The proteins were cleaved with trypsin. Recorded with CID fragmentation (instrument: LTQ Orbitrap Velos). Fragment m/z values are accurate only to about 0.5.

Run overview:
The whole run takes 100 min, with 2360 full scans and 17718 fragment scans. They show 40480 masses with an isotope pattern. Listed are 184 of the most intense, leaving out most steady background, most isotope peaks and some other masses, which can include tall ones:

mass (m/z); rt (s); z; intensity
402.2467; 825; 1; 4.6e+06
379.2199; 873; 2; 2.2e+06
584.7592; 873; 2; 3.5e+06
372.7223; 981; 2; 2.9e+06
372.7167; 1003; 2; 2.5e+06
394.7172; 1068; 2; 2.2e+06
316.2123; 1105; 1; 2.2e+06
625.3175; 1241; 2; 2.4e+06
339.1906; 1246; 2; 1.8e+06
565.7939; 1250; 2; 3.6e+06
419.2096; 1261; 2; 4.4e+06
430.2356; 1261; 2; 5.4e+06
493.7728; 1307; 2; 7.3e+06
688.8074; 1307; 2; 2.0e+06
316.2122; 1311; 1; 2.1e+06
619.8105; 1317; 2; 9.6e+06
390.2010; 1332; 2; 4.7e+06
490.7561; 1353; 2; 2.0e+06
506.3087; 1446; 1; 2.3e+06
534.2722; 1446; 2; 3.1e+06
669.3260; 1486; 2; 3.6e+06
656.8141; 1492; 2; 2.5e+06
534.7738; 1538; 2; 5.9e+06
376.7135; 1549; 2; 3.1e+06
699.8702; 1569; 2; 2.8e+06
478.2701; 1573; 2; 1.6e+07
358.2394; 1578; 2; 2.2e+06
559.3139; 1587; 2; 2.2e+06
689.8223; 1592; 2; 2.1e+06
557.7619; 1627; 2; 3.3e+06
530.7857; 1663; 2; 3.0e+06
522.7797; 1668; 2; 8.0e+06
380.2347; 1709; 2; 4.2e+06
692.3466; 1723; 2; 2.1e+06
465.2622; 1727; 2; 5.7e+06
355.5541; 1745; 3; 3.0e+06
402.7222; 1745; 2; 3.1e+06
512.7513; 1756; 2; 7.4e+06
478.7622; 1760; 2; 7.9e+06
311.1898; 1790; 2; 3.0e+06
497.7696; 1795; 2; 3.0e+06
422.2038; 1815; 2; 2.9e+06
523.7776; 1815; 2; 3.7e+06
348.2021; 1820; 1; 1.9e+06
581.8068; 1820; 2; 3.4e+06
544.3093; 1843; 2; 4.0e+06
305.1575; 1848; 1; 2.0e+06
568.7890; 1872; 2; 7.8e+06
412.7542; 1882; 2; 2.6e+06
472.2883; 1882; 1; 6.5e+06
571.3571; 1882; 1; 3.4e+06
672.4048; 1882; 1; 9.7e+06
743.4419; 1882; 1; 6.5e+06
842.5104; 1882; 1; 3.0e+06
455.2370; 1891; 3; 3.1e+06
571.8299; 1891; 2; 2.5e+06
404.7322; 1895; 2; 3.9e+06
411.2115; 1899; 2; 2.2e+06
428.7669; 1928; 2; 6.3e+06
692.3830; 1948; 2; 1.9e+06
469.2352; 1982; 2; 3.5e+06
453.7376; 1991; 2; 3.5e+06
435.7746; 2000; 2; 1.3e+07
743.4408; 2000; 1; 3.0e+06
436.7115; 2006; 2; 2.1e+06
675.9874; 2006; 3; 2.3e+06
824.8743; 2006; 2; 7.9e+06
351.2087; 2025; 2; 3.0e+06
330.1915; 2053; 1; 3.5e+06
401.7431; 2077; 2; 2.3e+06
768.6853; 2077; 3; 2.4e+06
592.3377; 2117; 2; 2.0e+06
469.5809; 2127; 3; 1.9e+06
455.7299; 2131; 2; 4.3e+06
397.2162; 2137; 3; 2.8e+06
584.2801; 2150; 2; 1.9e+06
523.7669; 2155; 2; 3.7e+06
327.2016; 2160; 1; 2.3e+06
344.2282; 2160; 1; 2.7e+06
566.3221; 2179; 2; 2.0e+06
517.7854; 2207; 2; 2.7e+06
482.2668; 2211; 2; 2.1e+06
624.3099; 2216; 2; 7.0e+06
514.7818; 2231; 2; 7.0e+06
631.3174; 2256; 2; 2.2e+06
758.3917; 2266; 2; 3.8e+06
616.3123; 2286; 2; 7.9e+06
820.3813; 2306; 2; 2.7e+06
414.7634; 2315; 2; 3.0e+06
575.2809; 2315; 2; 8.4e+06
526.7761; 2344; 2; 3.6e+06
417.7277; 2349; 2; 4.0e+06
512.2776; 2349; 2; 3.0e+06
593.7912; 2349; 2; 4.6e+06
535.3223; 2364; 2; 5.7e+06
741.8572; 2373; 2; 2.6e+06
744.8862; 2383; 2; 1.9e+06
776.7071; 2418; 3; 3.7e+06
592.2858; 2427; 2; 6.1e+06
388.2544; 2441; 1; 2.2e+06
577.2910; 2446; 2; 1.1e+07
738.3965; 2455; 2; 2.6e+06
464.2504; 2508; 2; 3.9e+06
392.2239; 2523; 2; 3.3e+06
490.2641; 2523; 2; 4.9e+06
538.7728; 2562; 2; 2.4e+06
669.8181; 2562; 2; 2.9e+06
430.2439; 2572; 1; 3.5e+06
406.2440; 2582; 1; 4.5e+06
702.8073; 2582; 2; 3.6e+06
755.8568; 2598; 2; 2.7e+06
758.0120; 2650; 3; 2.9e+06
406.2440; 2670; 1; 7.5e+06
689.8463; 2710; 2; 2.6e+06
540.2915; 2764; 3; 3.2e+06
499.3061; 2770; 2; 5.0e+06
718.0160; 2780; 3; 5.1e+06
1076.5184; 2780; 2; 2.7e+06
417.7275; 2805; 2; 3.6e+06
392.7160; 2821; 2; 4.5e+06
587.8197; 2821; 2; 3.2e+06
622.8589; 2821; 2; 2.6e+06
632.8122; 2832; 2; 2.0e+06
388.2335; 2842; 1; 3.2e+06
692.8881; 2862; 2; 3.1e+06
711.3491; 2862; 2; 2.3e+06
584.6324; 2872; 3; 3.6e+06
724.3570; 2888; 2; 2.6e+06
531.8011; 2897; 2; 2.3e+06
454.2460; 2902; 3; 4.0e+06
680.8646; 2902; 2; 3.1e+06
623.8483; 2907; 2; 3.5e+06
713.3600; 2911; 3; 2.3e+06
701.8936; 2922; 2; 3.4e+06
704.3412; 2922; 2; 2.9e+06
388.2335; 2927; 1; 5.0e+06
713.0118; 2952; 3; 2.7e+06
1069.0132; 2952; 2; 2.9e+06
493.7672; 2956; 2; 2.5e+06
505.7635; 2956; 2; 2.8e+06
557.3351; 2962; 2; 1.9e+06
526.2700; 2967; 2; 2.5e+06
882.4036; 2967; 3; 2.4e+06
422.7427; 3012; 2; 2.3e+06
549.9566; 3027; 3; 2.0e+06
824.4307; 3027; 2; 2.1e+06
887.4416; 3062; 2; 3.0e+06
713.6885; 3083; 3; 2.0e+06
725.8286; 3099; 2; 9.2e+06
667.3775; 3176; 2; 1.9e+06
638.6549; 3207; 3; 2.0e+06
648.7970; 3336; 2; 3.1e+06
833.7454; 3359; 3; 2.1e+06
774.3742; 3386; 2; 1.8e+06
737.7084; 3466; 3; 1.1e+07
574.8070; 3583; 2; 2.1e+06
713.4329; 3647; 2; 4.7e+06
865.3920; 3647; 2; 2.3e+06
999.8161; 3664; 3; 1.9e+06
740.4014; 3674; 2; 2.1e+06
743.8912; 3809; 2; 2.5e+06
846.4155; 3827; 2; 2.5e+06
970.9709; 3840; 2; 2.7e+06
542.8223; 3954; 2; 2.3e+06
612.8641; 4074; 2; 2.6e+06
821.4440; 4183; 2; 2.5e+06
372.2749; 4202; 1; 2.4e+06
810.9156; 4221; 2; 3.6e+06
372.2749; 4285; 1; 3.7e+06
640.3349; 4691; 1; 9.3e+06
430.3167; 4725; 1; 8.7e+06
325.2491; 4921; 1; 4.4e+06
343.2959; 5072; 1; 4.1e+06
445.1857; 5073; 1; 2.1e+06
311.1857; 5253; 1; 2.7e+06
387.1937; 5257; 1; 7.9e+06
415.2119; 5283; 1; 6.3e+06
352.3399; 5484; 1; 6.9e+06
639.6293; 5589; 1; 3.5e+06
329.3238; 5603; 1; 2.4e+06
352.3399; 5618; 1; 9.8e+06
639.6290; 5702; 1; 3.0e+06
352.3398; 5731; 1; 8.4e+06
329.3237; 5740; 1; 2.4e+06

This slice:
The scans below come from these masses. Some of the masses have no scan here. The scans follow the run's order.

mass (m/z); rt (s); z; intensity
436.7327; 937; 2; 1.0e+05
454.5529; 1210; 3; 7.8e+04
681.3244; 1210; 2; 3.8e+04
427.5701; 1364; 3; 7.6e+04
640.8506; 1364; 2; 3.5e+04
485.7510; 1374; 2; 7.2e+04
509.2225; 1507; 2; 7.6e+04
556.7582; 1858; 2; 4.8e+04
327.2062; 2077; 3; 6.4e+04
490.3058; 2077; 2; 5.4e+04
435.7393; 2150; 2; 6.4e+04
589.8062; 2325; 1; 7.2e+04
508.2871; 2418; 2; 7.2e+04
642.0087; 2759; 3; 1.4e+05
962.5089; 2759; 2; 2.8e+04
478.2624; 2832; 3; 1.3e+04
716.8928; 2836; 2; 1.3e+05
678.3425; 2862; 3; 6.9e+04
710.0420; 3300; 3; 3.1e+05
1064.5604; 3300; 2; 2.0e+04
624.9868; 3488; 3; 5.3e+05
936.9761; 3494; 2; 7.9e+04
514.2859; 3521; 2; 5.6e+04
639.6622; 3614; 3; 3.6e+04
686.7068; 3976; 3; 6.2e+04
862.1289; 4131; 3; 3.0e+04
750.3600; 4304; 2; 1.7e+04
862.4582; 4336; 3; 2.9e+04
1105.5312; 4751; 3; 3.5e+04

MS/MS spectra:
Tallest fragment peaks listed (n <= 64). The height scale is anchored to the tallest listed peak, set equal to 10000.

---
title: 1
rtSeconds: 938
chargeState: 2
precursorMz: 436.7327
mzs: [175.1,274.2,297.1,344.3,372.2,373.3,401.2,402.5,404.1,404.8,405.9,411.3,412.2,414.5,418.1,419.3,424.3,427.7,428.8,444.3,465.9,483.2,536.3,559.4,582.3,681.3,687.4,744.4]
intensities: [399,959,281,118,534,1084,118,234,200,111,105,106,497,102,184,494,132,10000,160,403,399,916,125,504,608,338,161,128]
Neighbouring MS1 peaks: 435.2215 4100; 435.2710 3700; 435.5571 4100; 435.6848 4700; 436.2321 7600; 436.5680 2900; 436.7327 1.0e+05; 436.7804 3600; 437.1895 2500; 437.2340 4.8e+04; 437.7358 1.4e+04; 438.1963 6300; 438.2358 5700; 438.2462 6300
Peptide call: QGQDAVVR
Conf.: secure, 99%
Explained peaks: y1 (175.1) | y2 (274.2) | b3-NH3 (297.1) | y3 (373.3) | b4-NH3 (412.2) | parent-H2O^2+ (427.7) | y4 (444.3) | b5-NH3 (483.2) | y5 (559.4) | b6-NH3 (582.3) | b7-NH3 (681.3)

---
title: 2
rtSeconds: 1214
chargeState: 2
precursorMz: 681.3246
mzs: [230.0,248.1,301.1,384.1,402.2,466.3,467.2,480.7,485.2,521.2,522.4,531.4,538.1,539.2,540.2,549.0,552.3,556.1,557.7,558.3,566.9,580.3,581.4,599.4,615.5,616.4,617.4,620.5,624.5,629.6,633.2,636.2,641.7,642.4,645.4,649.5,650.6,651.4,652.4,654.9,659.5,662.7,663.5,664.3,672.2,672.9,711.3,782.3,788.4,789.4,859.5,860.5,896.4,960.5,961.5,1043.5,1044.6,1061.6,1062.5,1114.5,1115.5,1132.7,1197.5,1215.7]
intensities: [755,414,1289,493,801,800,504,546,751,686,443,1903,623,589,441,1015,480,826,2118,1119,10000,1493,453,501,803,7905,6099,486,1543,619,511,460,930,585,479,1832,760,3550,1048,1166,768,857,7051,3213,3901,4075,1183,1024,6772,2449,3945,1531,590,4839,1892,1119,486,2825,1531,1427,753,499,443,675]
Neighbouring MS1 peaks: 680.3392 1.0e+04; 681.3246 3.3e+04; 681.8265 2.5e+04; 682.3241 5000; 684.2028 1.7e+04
Peptide call: NDATTAHANFATK
Conf.: secure, 99%
Explained peaks: b2 (230.0) | y2 (248.1) | b3 (301.1) | b4-H2O (384.1) | b4 (402.2) | y4 (466.3) | y9^2+ (480.7) | b5-H2O (485.2) | y10^2+ (531.4) | y11^2+ (566.9) | y5 (580.3) | y5 isotope (581.4) | y12-H2O^2+ (615.5) | y12^2+ (624.5) | y6 (651.4) | y6 isotope (652.4) | parent-H2O^2+ (672.2) | b7 (711.3) | b8 (782.3) | y7 (788.4) | y7 isotope (789.4) | y8 (859.5) | y8 isotope (860.5) | b9 (896.4) | y9 (960.5) | y9 isotope (961.5) | b10 or y10-H2O (1043.5) | y10 (1061.6) | y10 isotope (1062.5) | b11 (1114.5) | y11 (1132.7) | b12-H2O (1197.5)

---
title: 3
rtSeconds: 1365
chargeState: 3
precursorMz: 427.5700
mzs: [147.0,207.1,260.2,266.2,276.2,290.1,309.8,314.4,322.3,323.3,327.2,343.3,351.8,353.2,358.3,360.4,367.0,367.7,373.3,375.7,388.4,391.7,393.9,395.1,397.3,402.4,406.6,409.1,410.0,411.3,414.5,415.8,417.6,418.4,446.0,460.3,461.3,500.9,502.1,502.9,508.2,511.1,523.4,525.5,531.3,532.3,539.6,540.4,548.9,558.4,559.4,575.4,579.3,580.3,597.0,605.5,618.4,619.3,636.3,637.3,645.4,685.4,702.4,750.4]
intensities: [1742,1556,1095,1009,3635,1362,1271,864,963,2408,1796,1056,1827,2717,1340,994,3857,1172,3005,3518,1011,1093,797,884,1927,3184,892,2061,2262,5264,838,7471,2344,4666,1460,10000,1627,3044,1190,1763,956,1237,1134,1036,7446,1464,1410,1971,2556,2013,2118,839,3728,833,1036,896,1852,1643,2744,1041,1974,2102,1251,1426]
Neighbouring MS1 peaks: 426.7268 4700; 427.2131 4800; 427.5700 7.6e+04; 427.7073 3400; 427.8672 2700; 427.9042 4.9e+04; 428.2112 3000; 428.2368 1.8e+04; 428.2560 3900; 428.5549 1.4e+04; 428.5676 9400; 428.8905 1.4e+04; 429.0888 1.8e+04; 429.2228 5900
Peptide call: AIHEGAGNASLIK
Conf.: secure, 99%
Explained peaks: y2 (260.2) | b6^2+ (290.1) | b3 (322.3) | y6^2+ (323.3) | y7^2+ (351.8) | y3 (373.3) | b8^2+ (375.7) | b9^2+ (411.3) | y9^2+ (415.8) | y4 (460.3) | y4 isotope (461.3) | b5 (508.2) | y5 (531.3) | y5 isotope (532.3) | y11^2+ (548.9) | b6 (579.3) | b6 isotope (580.3) | y12^2+ (605.5) | b7 (636.3) | b7 isotope (637.3) | y6 (645.4) | y7 (702.4) | b8 (750.4)

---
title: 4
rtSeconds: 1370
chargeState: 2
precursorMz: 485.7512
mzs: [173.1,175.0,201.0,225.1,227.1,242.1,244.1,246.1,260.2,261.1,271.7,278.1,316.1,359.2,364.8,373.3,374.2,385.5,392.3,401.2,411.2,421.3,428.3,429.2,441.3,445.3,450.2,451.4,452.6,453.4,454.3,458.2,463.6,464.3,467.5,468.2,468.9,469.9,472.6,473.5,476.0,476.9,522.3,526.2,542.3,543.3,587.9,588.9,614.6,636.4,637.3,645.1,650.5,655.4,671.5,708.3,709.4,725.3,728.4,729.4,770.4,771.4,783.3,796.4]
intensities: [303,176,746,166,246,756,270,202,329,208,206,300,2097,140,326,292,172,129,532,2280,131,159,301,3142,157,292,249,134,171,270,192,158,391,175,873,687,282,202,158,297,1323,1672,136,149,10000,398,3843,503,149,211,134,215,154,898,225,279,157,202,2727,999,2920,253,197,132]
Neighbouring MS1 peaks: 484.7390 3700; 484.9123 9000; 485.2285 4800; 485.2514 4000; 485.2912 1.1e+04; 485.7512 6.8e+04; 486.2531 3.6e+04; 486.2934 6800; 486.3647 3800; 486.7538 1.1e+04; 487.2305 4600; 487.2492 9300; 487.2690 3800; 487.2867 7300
Peptide call: AEDLPAQAR
Conf.: secure, 99%
Explained peaks: a2 (173.1) | b2 (201.0) | y2 (246.1) | y5^2+ (271.7) | b3 (316.1) | a4 (401.2) | b4 (429.2) | y4 (445.3) | y8^2+ (450.2) | parent-H2O^2+ (476.9) | y5 (542.3) | y5 isotope (543.3) | y6 (655.4) | b7-NH3 (708.3) | b7-NH3 isotope (709.4) | b7 (725.3) | y7 (770.4) | y7 isotope (771.4)

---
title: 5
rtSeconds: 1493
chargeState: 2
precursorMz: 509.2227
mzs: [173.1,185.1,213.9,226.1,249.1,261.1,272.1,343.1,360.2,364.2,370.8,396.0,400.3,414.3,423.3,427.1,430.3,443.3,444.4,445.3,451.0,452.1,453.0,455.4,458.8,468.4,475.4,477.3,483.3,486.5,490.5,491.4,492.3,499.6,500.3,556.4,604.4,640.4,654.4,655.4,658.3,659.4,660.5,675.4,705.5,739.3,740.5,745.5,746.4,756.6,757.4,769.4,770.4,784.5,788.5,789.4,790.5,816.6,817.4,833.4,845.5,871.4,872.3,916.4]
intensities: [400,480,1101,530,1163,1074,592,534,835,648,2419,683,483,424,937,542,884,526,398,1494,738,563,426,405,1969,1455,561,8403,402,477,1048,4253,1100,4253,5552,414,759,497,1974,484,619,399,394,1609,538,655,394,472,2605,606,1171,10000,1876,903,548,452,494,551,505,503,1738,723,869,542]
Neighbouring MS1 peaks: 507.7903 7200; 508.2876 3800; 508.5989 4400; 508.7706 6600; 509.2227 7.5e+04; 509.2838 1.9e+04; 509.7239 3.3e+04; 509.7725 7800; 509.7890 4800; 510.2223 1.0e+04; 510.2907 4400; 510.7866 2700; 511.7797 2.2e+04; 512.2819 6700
Peptide call: TM(ox)DFM(ox)VNK
Conf.: secure, 99%
Explained peaks: b2 (249.1) | y2 (261.1) | y3-NH3 (343.1) | y3 (360.2) | b3 (364.2) | y7^2+ (458.8) | parent-H2O^2+ (500.3) | y5 (654.4) | y5 isotope (655.4) | b5 (658.3) | b6-H2O (739.3) | b6-H2O isotope (740.5) | b6 (757.4) | y6 (769.4) | y6 isotope (770.4) | b7 (871.4) | y7 (916.4)

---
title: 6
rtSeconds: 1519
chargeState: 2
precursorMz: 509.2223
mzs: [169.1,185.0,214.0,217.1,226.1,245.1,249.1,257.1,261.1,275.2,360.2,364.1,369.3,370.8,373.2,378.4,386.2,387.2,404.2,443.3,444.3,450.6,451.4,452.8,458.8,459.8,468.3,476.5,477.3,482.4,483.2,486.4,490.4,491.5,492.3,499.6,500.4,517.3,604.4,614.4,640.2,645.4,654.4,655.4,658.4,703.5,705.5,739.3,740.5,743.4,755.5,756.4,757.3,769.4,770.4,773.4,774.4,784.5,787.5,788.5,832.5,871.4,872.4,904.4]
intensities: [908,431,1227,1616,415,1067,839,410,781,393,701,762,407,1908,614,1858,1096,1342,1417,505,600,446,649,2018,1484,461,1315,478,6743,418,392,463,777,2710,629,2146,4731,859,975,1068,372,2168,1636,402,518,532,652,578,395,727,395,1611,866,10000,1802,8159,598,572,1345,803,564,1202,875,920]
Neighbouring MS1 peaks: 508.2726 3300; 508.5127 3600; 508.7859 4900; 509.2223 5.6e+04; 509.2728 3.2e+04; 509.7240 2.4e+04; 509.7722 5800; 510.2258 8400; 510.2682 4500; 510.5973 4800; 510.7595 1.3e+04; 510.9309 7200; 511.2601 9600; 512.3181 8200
Same precursor as scan 5 and at about the same time. Recurring here: that scan's b3, b5, b7, y2, y3, y5, y6 and y7^2+.
Peptide call: TM(ox)DFM(ox)VNK
Conf.: secure, 99%
Explained peaks: b2 (249.1) | y2 (261.1) | y3 (360.2) | b3 (364.1) | y7^2+ (458.8) | parent-H2O^2+ (500.4) | b5-H2O (640.2) | y5 (654.4) | y5 isotope (655.4) | b5 (658.4) | b6-H2O (739.3) | y6 (769.4) | y6 isotope (770.4) | b7 (871.4)

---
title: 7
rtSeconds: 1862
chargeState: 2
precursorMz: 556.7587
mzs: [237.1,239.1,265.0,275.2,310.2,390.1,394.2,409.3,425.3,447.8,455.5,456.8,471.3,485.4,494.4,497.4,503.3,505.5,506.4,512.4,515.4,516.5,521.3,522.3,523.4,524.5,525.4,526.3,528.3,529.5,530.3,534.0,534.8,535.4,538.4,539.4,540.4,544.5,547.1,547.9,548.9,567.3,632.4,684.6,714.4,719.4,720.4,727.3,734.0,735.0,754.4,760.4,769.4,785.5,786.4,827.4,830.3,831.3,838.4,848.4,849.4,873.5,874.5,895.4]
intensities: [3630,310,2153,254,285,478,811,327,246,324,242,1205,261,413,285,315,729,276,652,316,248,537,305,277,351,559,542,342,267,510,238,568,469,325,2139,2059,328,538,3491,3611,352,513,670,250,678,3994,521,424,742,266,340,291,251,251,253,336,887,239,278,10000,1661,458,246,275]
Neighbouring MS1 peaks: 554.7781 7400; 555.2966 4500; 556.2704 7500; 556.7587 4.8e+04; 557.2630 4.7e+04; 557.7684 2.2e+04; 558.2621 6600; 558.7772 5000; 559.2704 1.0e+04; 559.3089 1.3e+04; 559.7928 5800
Peptide call: TYESELDGAK
Conf.: secure, 99%
Explained peaks: a2 (237.1) | b2 (265.0) | y3 (275.2) | b3 (394.2) | y5-H2O (485.4) | y5 (503.3) | parent-H2O^2+ (547.9) | y6 (632.4) | y7 (719.4) | y7 isotope (720.4) | y8-H2O (830.3) | b7 (838.4) | y8 (848.4) | y8 isotope (849.4) | b8 (895.4)

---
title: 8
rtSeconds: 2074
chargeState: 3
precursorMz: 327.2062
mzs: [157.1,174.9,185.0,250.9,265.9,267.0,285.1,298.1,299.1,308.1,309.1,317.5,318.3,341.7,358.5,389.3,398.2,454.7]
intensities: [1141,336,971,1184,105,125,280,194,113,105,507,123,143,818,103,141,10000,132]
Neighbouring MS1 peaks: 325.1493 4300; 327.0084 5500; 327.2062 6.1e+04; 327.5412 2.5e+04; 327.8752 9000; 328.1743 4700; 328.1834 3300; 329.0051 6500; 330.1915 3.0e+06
Peptide call: AILLSHLGR
Conf.: secure, 99%
Explained peaks: a2 or y1-H2O (157.1) | y1 (174.9) | b2 (185.0) | y5^2+ (285.1) | b6-H2O^2+ (309.1) | y6^2+ (341.7) | y7^2+ (398.2)

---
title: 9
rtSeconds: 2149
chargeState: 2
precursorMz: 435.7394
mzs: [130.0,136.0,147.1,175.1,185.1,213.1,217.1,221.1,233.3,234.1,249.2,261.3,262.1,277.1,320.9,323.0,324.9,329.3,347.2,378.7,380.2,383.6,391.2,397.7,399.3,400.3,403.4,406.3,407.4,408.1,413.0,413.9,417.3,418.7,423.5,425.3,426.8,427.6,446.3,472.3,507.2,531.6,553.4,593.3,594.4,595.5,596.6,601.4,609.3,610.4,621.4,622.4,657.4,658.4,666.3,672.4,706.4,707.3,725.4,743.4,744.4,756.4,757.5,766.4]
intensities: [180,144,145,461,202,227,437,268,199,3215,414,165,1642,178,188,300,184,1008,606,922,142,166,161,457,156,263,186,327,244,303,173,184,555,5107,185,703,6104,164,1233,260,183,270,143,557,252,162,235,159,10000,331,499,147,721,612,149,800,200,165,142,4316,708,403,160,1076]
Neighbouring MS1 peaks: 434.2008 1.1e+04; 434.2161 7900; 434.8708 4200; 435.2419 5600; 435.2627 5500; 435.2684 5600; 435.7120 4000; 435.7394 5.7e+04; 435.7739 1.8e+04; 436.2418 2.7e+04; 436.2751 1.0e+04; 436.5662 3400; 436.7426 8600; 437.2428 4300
Peptide call: NFYVTVK
Conf.: probable, 85%
Explained peaks: a2 (234.1) | b2 (262.1) | y3-H2O (329.3) | y3 (347.2) | y6^2+ (378.7) | b3-NH3 (408.1) | b3 (425.3) | parent-H2O^2+ (426.8) | y4 (446.3) | y5 (609.3) | y5 isotope (610.4) | b6-H2O (706.4) | y6 (756.4) | y6 isotope (757.5)

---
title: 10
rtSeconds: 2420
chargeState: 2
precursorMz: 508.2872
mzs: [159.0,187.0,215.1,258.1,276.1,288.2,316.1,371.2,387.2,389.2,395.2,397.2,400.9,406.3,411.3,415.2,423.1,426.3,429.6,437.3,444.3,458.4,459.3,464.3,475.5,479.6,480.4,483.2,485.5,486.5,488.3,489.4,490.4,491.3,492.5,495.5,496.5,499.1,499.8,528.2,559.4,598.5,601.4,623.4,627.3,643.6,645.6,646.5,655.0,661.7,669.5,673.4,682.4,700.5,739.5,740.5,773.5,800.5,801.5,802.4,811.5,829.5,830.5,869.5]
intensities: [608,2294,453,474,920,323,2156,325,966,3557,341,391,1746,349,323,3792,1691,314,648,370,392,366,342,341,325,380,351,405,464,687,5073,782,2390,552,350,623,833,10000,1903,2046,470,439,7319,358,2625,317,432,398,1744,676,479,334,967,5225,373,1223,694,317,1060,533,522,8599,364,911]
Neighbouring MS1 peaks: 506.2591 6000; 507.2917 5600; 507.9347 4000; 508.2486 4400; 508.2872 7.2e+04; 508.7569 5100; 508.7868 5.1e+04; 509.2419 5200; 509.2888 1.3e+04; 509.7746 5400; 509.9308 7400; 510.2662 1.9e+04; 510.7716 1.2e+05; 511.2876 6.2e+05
Peptide call: GEEVLVIEK
Conf.: secure, 99%
Explained peaks: a2 (159.0) | b2 (187.0) | y2-H2O (258.1) | y2 (276.1) | a3 (288.2) | b3 (316.1) | y3-H2O (371.2) | y3 (389.2) | b4-H2O (397.2) | b4 (415.2) | y4 (488.3) | y4 isotope (489.4) | parent-H2O^2+ (499.1) | b5 (528.2) | y5 (601.4) | b6 (627.3) | y6-H2O (682.4) | y6 (700.5) | b7 (740.5) | y7-H2O (811.5) | y7 (829.5) | y7 isotope (830.5) | b8 (869.5)

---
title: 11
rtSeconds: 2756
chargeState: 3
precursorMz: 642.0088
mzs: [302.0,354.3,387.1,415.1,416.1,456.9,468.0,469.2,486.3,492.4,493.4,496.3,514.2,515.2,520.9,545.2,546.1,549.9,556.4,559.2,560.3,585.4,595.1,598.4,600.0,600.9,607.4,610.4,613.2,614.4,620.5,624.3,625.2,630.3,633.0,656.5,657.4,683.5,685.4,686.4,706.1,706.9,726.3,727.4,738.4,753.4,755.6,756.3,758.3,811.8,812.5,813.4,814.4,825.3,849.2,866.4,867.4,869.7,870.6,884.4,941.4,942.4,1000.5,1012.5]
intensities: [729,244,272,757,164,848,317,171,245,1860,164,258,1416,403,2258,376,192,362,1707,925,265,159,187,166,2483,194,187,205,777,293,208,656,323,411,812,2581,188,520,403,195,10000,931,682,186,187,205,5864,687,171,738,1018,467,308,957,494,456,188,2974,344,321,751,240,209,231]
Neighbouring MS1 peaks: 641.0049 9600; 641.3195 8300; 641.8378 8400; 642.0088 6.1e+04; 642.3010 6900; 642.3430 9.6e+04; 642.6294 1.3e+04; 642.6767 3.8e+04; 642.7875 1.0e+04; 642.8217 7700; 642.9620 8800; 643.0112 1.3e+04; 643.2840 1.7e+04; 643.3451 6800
Peptide call: DADLVVISAGAPQKPGETR
Conf.: secure, 99%
Explained peaks: b3 (302.0) | b4 (415.1) | b4 isotope (416.1) | y8^2+ (456.9) | y9^2+ (492.4) | b5 (514.2) | b5 isotope (515.2) | y10^2+ (520.9) | y11^2+ (556.4) | y5 (559.2) | y5 isotope (560.3) | y12^2+ (600.0) | b6 (613.2) | b6 isotope (614.4) | y13^2+ (656.5) | b14^2+ (683.5) | y14^2+ (706.1) | b7 (726.3) | b7 isotope (727.4) | y15^2+ (755.6) | b17^2+ (825.3) | y17^2+ (869.7) | b9 (884.4) | b10 (941.4) | b10 isotope (942.4) | b11 (1012.5)

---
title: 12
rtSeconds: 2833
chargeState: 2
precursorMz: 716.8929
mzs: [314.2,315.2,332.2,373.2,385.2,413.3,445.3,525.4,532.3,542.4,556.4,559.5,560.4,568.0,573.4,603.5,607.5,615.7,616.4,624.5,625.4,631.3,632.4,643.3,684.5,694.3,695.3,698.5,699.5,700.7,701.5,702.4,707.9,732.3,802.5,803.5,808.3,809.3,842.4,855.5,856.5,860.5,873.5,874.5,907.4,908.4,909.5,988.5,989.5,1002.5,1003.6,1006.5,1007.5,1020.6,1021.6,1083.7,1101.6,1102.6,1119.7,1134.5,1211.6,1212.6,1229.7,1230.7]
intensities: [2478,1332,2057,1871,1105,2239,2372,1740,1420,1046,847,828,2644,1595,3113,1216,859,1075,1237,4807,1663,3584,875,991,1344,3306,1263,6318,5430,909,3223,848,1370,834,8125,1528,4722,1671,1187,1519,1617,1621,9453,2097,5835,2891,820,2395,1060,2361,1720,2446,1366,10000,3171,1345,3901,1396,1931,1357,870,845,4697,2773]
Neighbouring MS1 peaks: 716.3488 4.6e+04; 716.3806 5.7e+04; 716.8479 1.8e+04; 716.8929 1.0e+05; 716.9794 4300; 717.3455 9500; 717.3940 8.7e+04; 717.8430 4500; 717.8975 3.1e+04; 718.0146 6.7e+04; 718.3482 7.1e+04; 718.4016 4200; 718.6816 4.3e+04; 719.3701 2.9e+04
Peptide call: LAEVFATQQLQGK
Conf.: secure, 99%
Explained peaks: b3 (314.2) | y3 (332.2) | a4 (385.2) | b4 (413.3) | y4 (445.3) | a5 (532.3) | b5-H2O (542.4) | b5 (560.4) | y5 (573.4) | b6 (631.3) | b6 isotope (632.4) | y6 (701.5) | y6 isotope (702.4) | parent-H2O^2+ (707.9) | b7 (732.3) | y7 (802.5) | y7 isotope (803.5) | b8-H2O (842.4) | y8-H2O (855.5) | y8-NH3 (856.5) | b8 (860.5) | y8 (873.5) | y8 isotope (874.5) | b9 (988.5) | b9 isotope (989.5) | y9-H2O (1002.5) | y9 (1020.6) | y9 isotope (1021.6) | b10-H2O (1083.7) | b10 (1101.6) | y10 (1119.7) | b11-H2O (1211.6) | b11 (1229.7)

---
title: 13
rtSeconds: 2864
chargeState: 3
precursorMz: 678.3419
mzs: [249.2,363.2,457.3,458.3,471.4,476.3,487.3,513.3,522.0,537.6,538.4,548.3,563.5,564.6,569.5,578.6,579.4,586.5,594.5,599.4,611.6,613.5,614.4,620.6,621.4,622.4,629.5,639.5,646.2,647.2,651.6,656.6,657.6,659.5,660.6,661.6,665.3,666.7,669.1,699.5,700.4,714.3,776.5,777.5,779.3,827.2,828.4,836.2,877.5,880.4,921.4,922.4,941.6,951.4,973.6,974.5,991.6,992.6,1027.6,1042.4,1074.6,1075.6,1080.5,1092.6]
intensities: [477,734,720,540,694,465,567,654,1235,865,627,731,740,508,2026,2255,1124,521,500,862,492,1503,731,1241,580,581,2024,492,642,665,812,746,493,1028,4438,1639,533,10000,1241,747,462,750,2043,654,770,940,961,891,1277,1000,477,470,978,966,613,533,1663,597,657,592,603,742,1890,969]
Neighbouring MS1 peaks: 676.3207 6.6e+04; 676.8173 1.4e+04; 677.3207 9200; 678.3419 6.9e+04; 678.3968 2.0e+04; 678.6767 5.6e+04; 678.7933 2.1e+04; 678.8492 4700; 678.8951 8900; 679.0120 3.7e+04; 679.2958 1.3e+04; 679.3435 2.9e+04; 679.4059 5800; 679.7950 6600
Peptide call: NKENIDNLTNTVNSLSEK
Conf.: secure, 99%
Explained peaks: y3 (363.2) | b8^2+ (471.4) | y4 (476.3) | b9^2+ (522.0) | y5 (563.5) | b5 (599.4) | b11-H2O^2+ (620.6) | b11^2+ (629.5) | y12-H2O^2+ (651.6) | y6-H2O (659.5) | y12^2+ (660.6) | b6 (714.3) | y7 (776.5) | y7 isotope (777.5) | b7 (828.4) | b15^2+ (836.2) | y8 (877.5) | b8 (941.6) | y9-H2O (973.6) | y9 (991.6) | y9 isotope (992.6) | y10-H2O (1074.6) | y10-NH3 (1075.6) | y10 (1092.6)

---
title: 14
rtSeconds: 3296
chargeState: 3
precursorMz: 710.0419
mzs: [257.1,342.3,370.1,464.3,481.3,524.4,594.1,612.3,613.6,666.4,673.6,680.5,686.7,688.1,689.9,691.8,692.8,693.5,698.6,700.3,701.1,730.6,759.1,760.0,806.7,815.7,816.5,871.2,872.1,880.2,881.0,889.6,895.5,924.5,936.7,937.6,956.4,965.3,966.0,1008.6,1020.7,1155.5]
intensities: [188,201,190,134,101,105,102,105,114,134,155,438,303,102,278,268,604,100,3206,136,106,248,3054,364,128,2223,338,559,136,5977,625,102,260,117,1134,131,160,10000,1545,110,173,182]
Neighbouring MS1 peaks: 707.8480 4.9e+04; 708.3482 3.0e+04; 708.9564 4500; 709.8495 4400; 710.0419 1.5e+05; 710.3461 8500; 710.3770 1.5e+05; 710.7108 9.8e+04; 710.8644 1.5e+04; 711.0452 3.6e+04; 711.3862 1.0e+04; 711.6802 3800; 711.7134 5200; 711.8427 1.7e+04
Peptide call: AQGIEIGNSLVEEDKLDVAK
Conf.: probable, 90%
Explained peaks: a4 (342.3) | y19^3+ (686.7) | y13^2+ (730.6) | y14^2+ (759.1) | y15^2+ (815.7) | y16-H2O^2+ (871.2) | y16^2+ (880.2) | y17^2+ (936.7) | y18^2+ (965.3)

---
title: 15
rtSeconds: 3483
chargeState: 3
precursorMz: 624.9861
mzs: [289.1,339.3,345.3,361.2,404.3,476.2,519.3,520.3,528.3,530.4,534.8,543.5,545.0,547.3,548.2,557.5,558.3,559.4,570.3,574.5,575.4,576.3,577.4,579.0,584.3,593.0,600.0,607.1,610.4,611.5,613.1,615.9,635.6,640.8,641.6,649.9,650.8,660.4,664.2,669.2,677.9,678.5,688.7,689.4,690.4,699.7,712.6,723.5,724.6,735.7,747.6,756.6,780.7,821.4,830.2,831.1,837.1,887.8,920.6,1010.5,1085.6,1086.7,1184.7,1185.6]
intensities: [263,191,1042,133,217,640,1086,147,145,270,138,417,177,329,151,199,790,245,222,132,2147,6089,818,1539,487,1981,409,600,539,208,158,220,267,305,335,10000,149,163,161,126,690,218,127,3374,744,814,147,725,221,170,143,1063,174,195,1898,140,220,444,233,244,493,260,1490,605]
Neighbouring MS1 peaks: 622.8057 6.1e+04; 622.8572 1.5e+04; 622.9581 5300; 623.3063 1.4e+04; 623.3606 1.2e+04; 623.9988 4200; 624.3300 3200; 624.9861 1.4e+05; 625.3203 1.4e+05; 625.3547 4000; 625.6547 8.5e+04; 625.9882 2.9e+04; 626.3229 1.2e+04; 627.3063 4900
Peptide call: VDFNVPIKDGVIGDDNR
Conf.: secure, 99%
Explained peaks: y2 (289.1) | y6^2+ (345.3) | y3 (404.3) | b4 (476.2) | y4 (519.3) | y4 isotope (520.3) | b10^2+ (543.5) | a5 (547.3) | b5 (575.4) | y5 (576.3) | y5 isotope (577.4) | b11^2+ (593.0) | b13^2+ (677.9) | y6 (689.4) | y13^2+ (699.7) | y14^2+ (756.6) | y15^2+ (830.2) | b9-H2O (1010.5) | b10 (1085.6) | b10 isotope (1086.7) | b11 (1184.7) | b11 isotope (1185.6)

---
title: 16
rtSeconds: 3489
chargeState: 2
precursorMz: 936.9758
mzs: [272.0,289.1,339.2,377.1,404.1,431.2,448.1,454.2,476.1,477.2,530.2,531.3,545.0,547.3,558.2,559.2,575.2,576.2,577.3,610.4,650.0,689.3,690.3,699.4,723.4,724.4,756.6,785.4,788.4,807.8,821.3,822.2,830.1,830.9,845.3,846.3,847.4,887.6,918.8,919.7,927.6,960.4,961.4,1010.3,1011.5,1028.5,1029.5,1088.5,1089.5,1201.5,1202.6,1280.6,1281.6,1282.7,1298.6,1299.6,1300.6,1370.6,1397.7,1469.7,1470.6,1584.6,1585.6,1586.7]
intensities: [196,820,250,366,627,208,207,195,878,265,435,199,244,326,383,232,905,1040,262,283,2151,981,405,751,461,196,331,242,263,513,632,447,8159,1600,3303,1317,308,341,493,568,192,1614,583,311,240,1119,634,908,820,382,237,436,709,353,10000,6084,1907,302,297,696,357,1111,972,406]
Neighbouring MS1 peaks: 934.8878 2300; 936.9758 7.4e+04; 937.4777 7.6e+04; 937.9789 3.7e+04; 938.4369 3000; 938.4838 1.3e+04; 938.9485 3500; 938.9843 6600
The same neutral mass as scan 15, at another charge and at about the same time. Recurring here: scan 15's b5, y2, y3, y5, y6, y13^2+, y14^2+ and y15^2+.
Peptide call: VDFNVPIKDGVIGDDNR
Conf.: secure, 99%
Explained peaks: y2 (289.1) | y3 (404.1) | a4 (448.1) | b4 (476.1) | b4 isotope (477.2) | y10^2+ (545.0) | a5 (547.3) | b5 (575.2) | y5 (576.2) | y5 isotope (577.3) | y12^2+ (650.0) | y6 (689.3) | y6 isotope (690.3) | y13^2+ (699.4) | y14^2+ (756.6) | b7 (785.4) | y7 (788.4) | y15^2+ (830.1) | y8 (845.3) | y8 isotope (846.3) | y9 (960.4) | y9 isotope (961.4) | b9 (1028.5) | b9 isotope (1029.5) | y10 (1088.5) | y11 (1201.5) | y11 isotope (1202.6) | y12-NH3 (1281.6) | y12-NH3 isotope (1282.7) | y12 (1298.6) | y12 isotope (1299.6) | y13 (1397.7) | b14 (1469.7) | b14 isotope (1470.6) | b15 (1584.6) | b15 isotope (1585.6)

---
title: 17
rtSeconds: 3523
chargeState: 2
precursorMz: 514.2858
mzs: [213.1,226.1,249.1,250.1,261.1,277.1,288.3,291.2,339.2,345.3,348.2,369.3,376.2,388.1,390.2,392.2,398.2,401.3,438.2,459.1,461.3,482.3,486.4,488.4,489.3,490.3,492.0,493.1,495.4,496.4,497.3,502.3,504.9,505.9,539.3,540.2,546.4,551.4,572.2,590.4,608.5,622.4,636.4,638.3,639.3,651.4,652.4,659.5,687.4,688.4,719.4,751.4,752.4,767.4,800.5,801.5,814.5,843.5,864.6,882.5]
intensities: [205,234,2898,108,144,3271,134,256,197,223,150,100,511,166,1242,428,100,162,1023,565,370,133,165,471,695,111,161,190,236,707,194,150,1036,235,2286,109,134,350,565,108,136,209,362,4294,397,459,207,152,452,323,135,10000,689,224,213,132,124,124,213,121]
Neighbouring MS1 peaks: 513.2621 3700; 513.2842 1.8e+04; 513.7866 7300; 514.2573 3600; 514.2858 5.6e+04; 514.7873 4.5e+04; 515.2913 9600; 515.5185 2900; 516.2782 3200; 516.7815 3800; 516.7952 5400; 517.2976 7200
Peptide call: YLIVFMNK
Conf.: secure, 99%
Explained peaks: a2 (249.1) | b2 (277.1) | y6^2+ (376.2) | b3 (390.2) | y3 (392.2) | a4 (461.3) | b4 (489.3) | b4 isotope (490.3) | parent-H2O^2+ (504.9) | y4 (539.3) | y4 isotope (540.2) | b5 (636.4) | y5 (638.3) | y5 isotope (639.3) | y6 (751.4) | y6 isotope (752.4) | b6 (767.4)

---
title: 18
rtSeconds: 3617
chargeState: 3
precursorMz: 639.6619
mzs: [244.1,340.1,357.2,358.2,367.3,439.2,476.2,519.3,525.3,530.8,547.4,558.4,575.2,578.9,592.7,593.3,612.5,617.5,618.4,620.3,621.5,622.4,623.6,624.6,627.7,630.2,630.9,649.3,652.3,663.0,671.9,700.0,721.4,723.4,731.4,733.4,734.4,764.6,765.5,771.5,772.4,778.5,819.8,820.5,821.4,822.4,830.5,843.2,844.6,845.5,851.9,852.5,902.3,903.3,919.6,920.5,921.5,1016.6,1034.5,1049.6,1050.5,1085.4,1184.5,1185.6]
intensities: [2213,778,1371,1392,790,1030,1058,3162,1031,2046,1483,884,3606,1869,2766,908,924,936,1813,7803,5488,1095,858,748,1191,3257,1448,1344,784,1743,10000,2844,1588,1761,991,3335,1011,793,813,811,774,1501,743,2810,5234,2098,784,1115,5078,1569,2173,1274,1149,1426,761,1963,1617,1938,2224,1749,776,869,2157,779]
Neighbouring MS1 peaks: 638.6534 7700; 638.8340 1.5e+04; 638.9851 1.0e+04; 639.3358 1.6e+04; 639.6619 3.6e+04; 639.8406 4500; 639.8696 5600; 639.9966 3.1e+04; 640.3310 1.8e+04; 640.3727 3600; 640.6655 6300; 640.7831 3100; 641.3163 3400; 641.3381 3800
Peptide call: VDFNVPLKDGVITNDN(deam)R
Conf.: uncertain, 55%
Not ruled out: VDFNVPLKDGVITN(deam)DNR (uncertain, 45%)
Explained peaks (top candidate): y6^2+ (367.3) | b4 (476.2) | y4 (519.3) | b5 (575.2) | b11^2+ (592.7) | y5 (620.3) | b12^2+ (649.3) | y12-H2O^2+ (663.0) | y12^2+ (671.9) | b13^2+ (700.0) | y13^2+ (721.4) | y6 (733.4) | y6 isotope (734.4) | y14^2+ (778.5) | y15^2+ (851.9) | b10 (1085.4) | b11 (1184.5) | b11 isotope (1185.6)

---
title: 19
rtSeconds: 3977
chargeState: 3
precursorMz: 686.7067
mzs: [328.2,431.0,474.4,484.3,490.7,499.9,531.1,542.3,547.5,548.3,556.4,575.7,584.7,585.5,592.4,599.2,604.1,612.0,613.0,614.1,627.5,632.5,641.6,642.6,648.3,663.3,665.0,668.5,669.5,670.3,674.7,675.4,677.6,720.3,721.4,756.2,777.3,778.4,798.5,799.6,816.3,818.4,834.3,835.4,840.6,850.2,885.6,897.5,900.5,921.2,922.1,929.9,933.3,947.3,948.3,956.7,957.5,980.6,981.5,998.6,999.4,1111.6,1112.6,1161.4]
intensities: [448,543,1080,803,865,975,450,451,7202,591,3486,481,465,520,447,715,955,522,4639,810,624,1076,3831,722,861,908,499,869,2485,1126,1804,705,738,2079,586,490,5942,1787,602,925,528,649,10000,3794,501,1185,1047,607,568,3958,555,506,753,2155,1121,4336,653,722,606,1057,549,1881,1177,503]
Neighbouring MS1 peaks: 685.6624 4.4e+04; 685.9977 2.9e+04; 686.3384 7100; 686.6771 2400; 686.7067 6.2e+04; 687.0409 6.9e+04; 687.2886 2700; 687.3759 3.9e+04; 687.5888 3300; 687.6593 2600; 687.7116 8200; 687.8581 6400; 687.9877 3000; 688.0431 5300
Peptide call: ALADLKDAVTIIGGGDSTAAAK
Conf.: secure, 99%
Explained peaks: y11^2+ (474.4) | b5 (484.3) | b10^2+ (499.9) | b11-H2O^2+ (547.5) | b11^2+ (556.4) | b12^2+ (613.0) | b13-H2O^2+ (632.5) | b13^2+ (641.6) | y7 (663.3) | y8 (720.3) | y8 isotope (721.4) | y9 (777.3) | y9 isotope (778.4) | b8 (798.5) | b17^2+ (799.6) | y10-H2O (816.3) | y10 (834.3) | y10 isotope (835.4) | b18^2+ (850.2) | b19^2+ (885.6) | b9 (897.5) | b20^2+ (921.2) | y11 (947.3) | y11 isotope (948.3) | b21^2+ (956.7) | b10-H2O (980.6) | b10 (998.6) | b10 isotope (999.4) | b11 (1111.6) | b11 isotope (1112.6) | y13 (1161.4)

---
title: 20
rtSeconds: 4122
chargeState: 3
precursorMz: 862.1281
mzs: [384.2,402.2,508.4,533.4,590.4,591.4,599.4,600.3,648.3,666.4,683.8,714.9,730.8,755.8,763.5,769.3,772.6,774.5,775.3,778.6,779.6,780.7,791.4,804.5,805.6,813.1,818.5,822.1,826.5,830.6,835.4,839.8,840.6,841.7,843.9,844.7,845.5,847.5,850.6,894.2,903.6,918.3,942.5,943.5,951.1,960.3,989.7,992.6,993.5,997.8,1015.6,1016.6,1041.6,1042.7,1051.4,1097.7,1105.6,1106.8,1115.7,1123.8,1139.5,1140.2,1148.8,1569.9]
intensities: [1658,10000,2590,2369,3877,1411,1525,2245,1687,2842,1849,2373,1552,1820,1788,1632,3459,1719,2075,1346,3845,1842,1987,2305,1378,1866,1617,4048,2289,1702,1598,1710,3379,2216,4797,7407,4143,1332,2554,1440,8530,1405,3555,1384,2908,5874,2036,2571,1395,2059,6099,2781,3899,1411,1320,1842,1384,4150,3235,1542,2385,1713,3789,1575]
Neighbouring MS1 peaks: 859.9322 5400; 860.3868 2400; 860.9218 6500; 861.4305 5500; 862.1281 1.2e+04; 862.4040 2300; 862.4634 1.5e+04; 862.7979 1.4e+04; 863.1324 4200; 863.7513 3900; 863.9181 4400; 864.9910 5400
Peptide call: LLQPTILYVDQNGNPNTLSTIGGR
Conf.: secure, 99%
Explained peaks: y4-H2O (384.2) | y4 (402.2) | y10^2+ (508.4) | y6 (590.4) | y6 isotope (591.4) | b6 (666.4) | y14^2+ (714.9) | y15-H2O^2+ (763.5) | y15^2+ (772.6) | b7 (779.6) | b7 isotope (780.7) | y8 (804.5) | y8 isotope (805.6) | y16^2+ (822.1) | y17^2+ (903.6) | b8 (942.5) | b8 isotope (943.5) | y18-H2O^2+ (951.1) | y18^2+ (960.3) | y10 (1015.6) | b9 or b19^2+ (1041.6) | y21^2+ (1115.7) | b21^2+ (1148.8) | b14 (1569.9)

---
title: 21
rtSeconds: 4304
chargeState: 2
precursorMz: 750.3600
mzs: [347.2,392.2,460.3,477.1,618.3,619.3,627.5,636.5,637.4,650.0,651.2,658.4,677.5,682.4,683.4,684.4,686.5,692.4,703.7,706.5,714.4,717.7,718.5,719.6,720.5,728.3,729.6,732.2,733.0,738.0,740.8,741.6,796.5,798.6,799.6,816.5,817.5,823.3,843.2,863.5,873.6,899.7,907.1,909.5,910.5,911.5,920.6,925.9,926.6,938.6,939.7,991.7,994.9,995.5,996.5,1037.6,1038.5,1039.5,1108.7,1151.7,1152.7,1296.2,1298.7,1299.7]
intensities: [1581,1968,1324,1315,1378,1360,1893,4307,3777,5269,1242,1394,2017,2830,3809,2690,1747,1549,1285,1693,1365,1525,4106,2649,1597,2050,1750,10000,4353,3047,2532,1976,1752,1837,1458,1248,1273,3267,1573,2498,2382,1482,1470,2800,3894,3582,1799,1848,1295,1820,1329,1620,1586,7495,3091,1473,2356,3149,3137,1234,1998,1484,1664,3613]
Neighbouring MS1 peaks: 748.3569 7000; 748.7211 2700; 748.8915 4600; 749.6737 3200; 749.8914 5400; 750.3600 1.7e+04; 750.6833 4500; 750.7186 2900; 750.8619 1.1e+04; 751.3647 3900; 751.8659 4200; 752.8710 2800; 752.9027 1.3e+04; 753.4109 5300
Peptide call: IDYLGDWGTQFGK
Conf.: secure, 99%
Explained peaks: b3 (392.2) | y11^2+ (636.5) | y6 (637.4) | b6 (677.5) | y7 (823.3) | b7 (863.5) | b8 (920.6) | y8 (938.6) | y8 isotope (939.7) | y9 (995.5) | y9 isotope (996.5) | y10 (1108.7)

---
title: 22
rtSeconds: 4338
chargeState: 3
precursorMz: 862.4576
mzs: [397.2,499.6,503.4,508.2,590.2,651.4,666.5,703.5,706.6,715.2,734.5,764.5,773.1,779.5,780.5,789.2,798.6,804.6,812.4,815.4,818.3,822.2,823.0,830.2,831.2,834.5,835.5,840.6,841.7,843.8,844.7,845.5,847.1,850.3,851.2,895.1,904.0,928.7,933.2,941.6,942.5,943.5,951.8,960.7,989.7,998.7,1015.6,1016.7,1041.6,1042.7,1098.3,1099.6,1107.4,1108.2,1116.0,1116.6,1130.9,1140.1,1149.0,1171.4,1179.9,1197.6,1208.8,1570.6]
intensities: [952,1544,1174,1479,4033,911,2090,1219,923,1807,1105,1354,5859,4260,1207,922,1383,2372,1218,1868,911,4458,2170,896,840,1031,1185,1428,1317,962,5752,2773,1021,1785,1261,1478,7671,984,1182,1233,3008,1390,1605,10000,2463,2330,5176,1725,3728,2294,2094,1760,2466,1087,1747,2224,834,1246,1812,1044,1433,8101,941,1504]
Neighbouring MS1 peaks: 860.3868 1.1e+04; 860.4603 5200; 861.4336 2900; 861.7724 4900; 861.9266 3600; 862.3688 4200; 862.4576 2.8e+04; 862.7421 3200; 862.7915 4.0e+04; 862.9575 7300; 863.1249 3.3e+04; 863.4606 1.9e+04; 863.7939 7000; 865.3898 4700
Compared with scan 20, the neutral mass is about 0.99 Da heavier. Shared peaks include that scan's y10, y10^2+, y14^2+, y15^2+, y16^2+, y17^2+, y18^2+ and y21^2+.
Peptide call: LLQPTILYVDQN(deam)GNPNTLSTIGGR
Conf.: favoured, 75%
Not ruled out: LLQPTILYVDQNGN(deam)PNTLSTIGGR (outside chance, 20%)
Explained peaks (top candidate): y5 (503.4) | y10^2+ (508.2) | y6 (590.2) | y13^2+ (651.4) | b6 (666.5) | y7 (703.5) | y14^2+ (715.2) | y15^2+ (773.1) | b7 (779.5) | b7 isotope (780.5) | y8 (804.6) | y16^2+ (822.2) | b15^2+ (834.5) | y17-H2O^2+ (895.1) | y17^2+ (904.0) | b8 (942.5) | b8 isotope (943.5) | y18^2+ (960.7) | b18-H2O^2+ (989.7) | b18^2+ (998.7) | y10 (1015.6) | y10 isotope (1016.7) | b9 (1041.6) | b9 isotope (1042.7) | y21^2+ (1116.0) | b21-H2O^2+ (1140.1) | b21^2+ (1149.0) | y22^2+ (1179.9)

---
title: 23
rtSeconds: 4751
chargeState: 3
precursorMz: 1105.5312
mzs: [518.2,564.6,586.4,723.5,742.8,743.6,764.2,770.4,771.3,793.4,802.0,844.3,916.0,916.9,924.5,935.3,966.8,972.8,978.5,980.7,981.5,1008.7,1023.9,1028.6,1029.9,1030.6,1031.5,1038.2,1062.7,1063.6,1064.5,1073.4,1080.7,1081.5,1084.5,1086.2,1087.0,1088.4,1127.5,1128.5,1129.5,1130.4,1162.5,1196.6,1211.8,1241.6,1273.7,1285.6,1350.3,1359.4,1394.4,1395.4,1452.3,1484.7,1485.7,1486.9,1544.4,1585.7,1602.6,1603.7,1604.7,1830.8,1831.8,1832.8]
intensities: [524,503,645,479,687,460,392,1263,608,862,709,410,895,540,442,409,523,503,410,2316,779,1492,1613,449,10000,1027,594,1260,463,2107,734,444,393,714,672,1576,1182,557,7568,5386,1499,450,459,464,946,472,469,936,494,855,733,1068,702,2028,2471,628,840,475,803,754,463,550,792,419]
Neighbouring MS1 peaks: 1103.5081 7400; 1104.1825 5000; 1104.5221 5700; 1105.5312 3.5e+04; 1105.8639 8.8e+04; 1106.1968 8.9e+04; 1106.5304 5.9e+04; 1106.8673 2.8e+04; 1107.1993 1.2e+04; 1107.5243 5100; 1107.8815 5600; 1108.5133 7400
Peptide call: LDPSDAM(ox)FVDVIHTDSAPFIPFLGFGM(ox)SQK
Conf.: probable, 90%
Explained peaks: y7 (770.4) | y7 isotope (771.3) | b17^2+ (916.0) | y28-H2O^3+ or y28-NH3^3+ (1023.9) | y28^3+ (1029.9) | y9 (1030.6) | y9 isotope (1031.5) | b19^2+ (1038.2) | y10 (1127.5) | y10 isotope (1128.5) | y22^2+ (1211.8) | y23^2+ (1285.6) | y25^2+ (1394.4) | y13 (1484.7) | b17 (1830.8)

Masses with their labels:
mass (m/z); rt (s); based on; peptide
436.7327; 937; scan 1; QGQDAVVR
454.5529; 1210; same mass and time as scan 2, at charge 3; NDATTAHANFATK
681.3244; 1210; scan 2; NDATTAHANFATK
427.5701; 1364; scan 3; AIHEGAGNASLIK
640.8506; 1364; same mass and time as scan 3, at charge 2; AIHEGAGNASLIK
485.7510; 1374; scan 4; AEDLPAQAR
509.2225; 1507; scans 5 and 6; TM(ox)DFM(ox)VNK
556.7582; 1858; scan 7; TYESELDGAK
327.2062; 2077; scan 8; AILLSHLGR
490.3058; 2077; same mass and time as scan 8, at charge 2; AILLSHLGR
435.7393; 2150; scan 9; NFYVTVK
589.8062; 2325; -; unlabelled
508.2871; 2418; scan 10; GEEVLVIEK
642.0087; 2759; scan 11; DADLVVISAGAPQKPGETR
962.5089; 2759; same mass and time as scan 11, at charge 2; DADLVVISAGAPQKPGETR
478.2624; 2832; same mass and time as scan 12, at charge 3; LAEVFATQQLQGK
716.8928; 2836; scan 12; LAEVFATQQLQGK
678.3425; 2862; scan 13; NKENIDNLTNTVNSLSEK
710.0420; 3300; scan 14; AQGIEIGNSLVEEDKLDVAK
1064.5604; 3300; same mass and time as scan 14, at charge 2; AQGIEIGNSLVEEDKLDVAK
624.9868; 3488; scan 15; VDFNVPIKDGVIGDDNR
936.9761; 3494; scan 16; VDFNVPIKDGVIGDDNR
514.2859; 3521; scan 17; YLIVFMNK
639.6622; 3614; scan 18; VDFNVPLKDGVITNDN(deam)R (site uncertain)
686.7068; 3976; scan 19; ALADLKDAVTIIGGGDSTAAAK
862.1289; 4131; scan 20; LLQPTILYVDQNGNPNTLSTIGGR
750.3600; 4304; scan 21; IDYLGDWGTQFGK
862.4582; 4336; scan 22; LLQPTILYVDQN(deam)GNPNTLSTIGGR (site uncertain)
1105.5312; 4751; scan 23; LDPSDAM(ox)FVDVIHTDSAPFIPFLGFGM(ox)SQK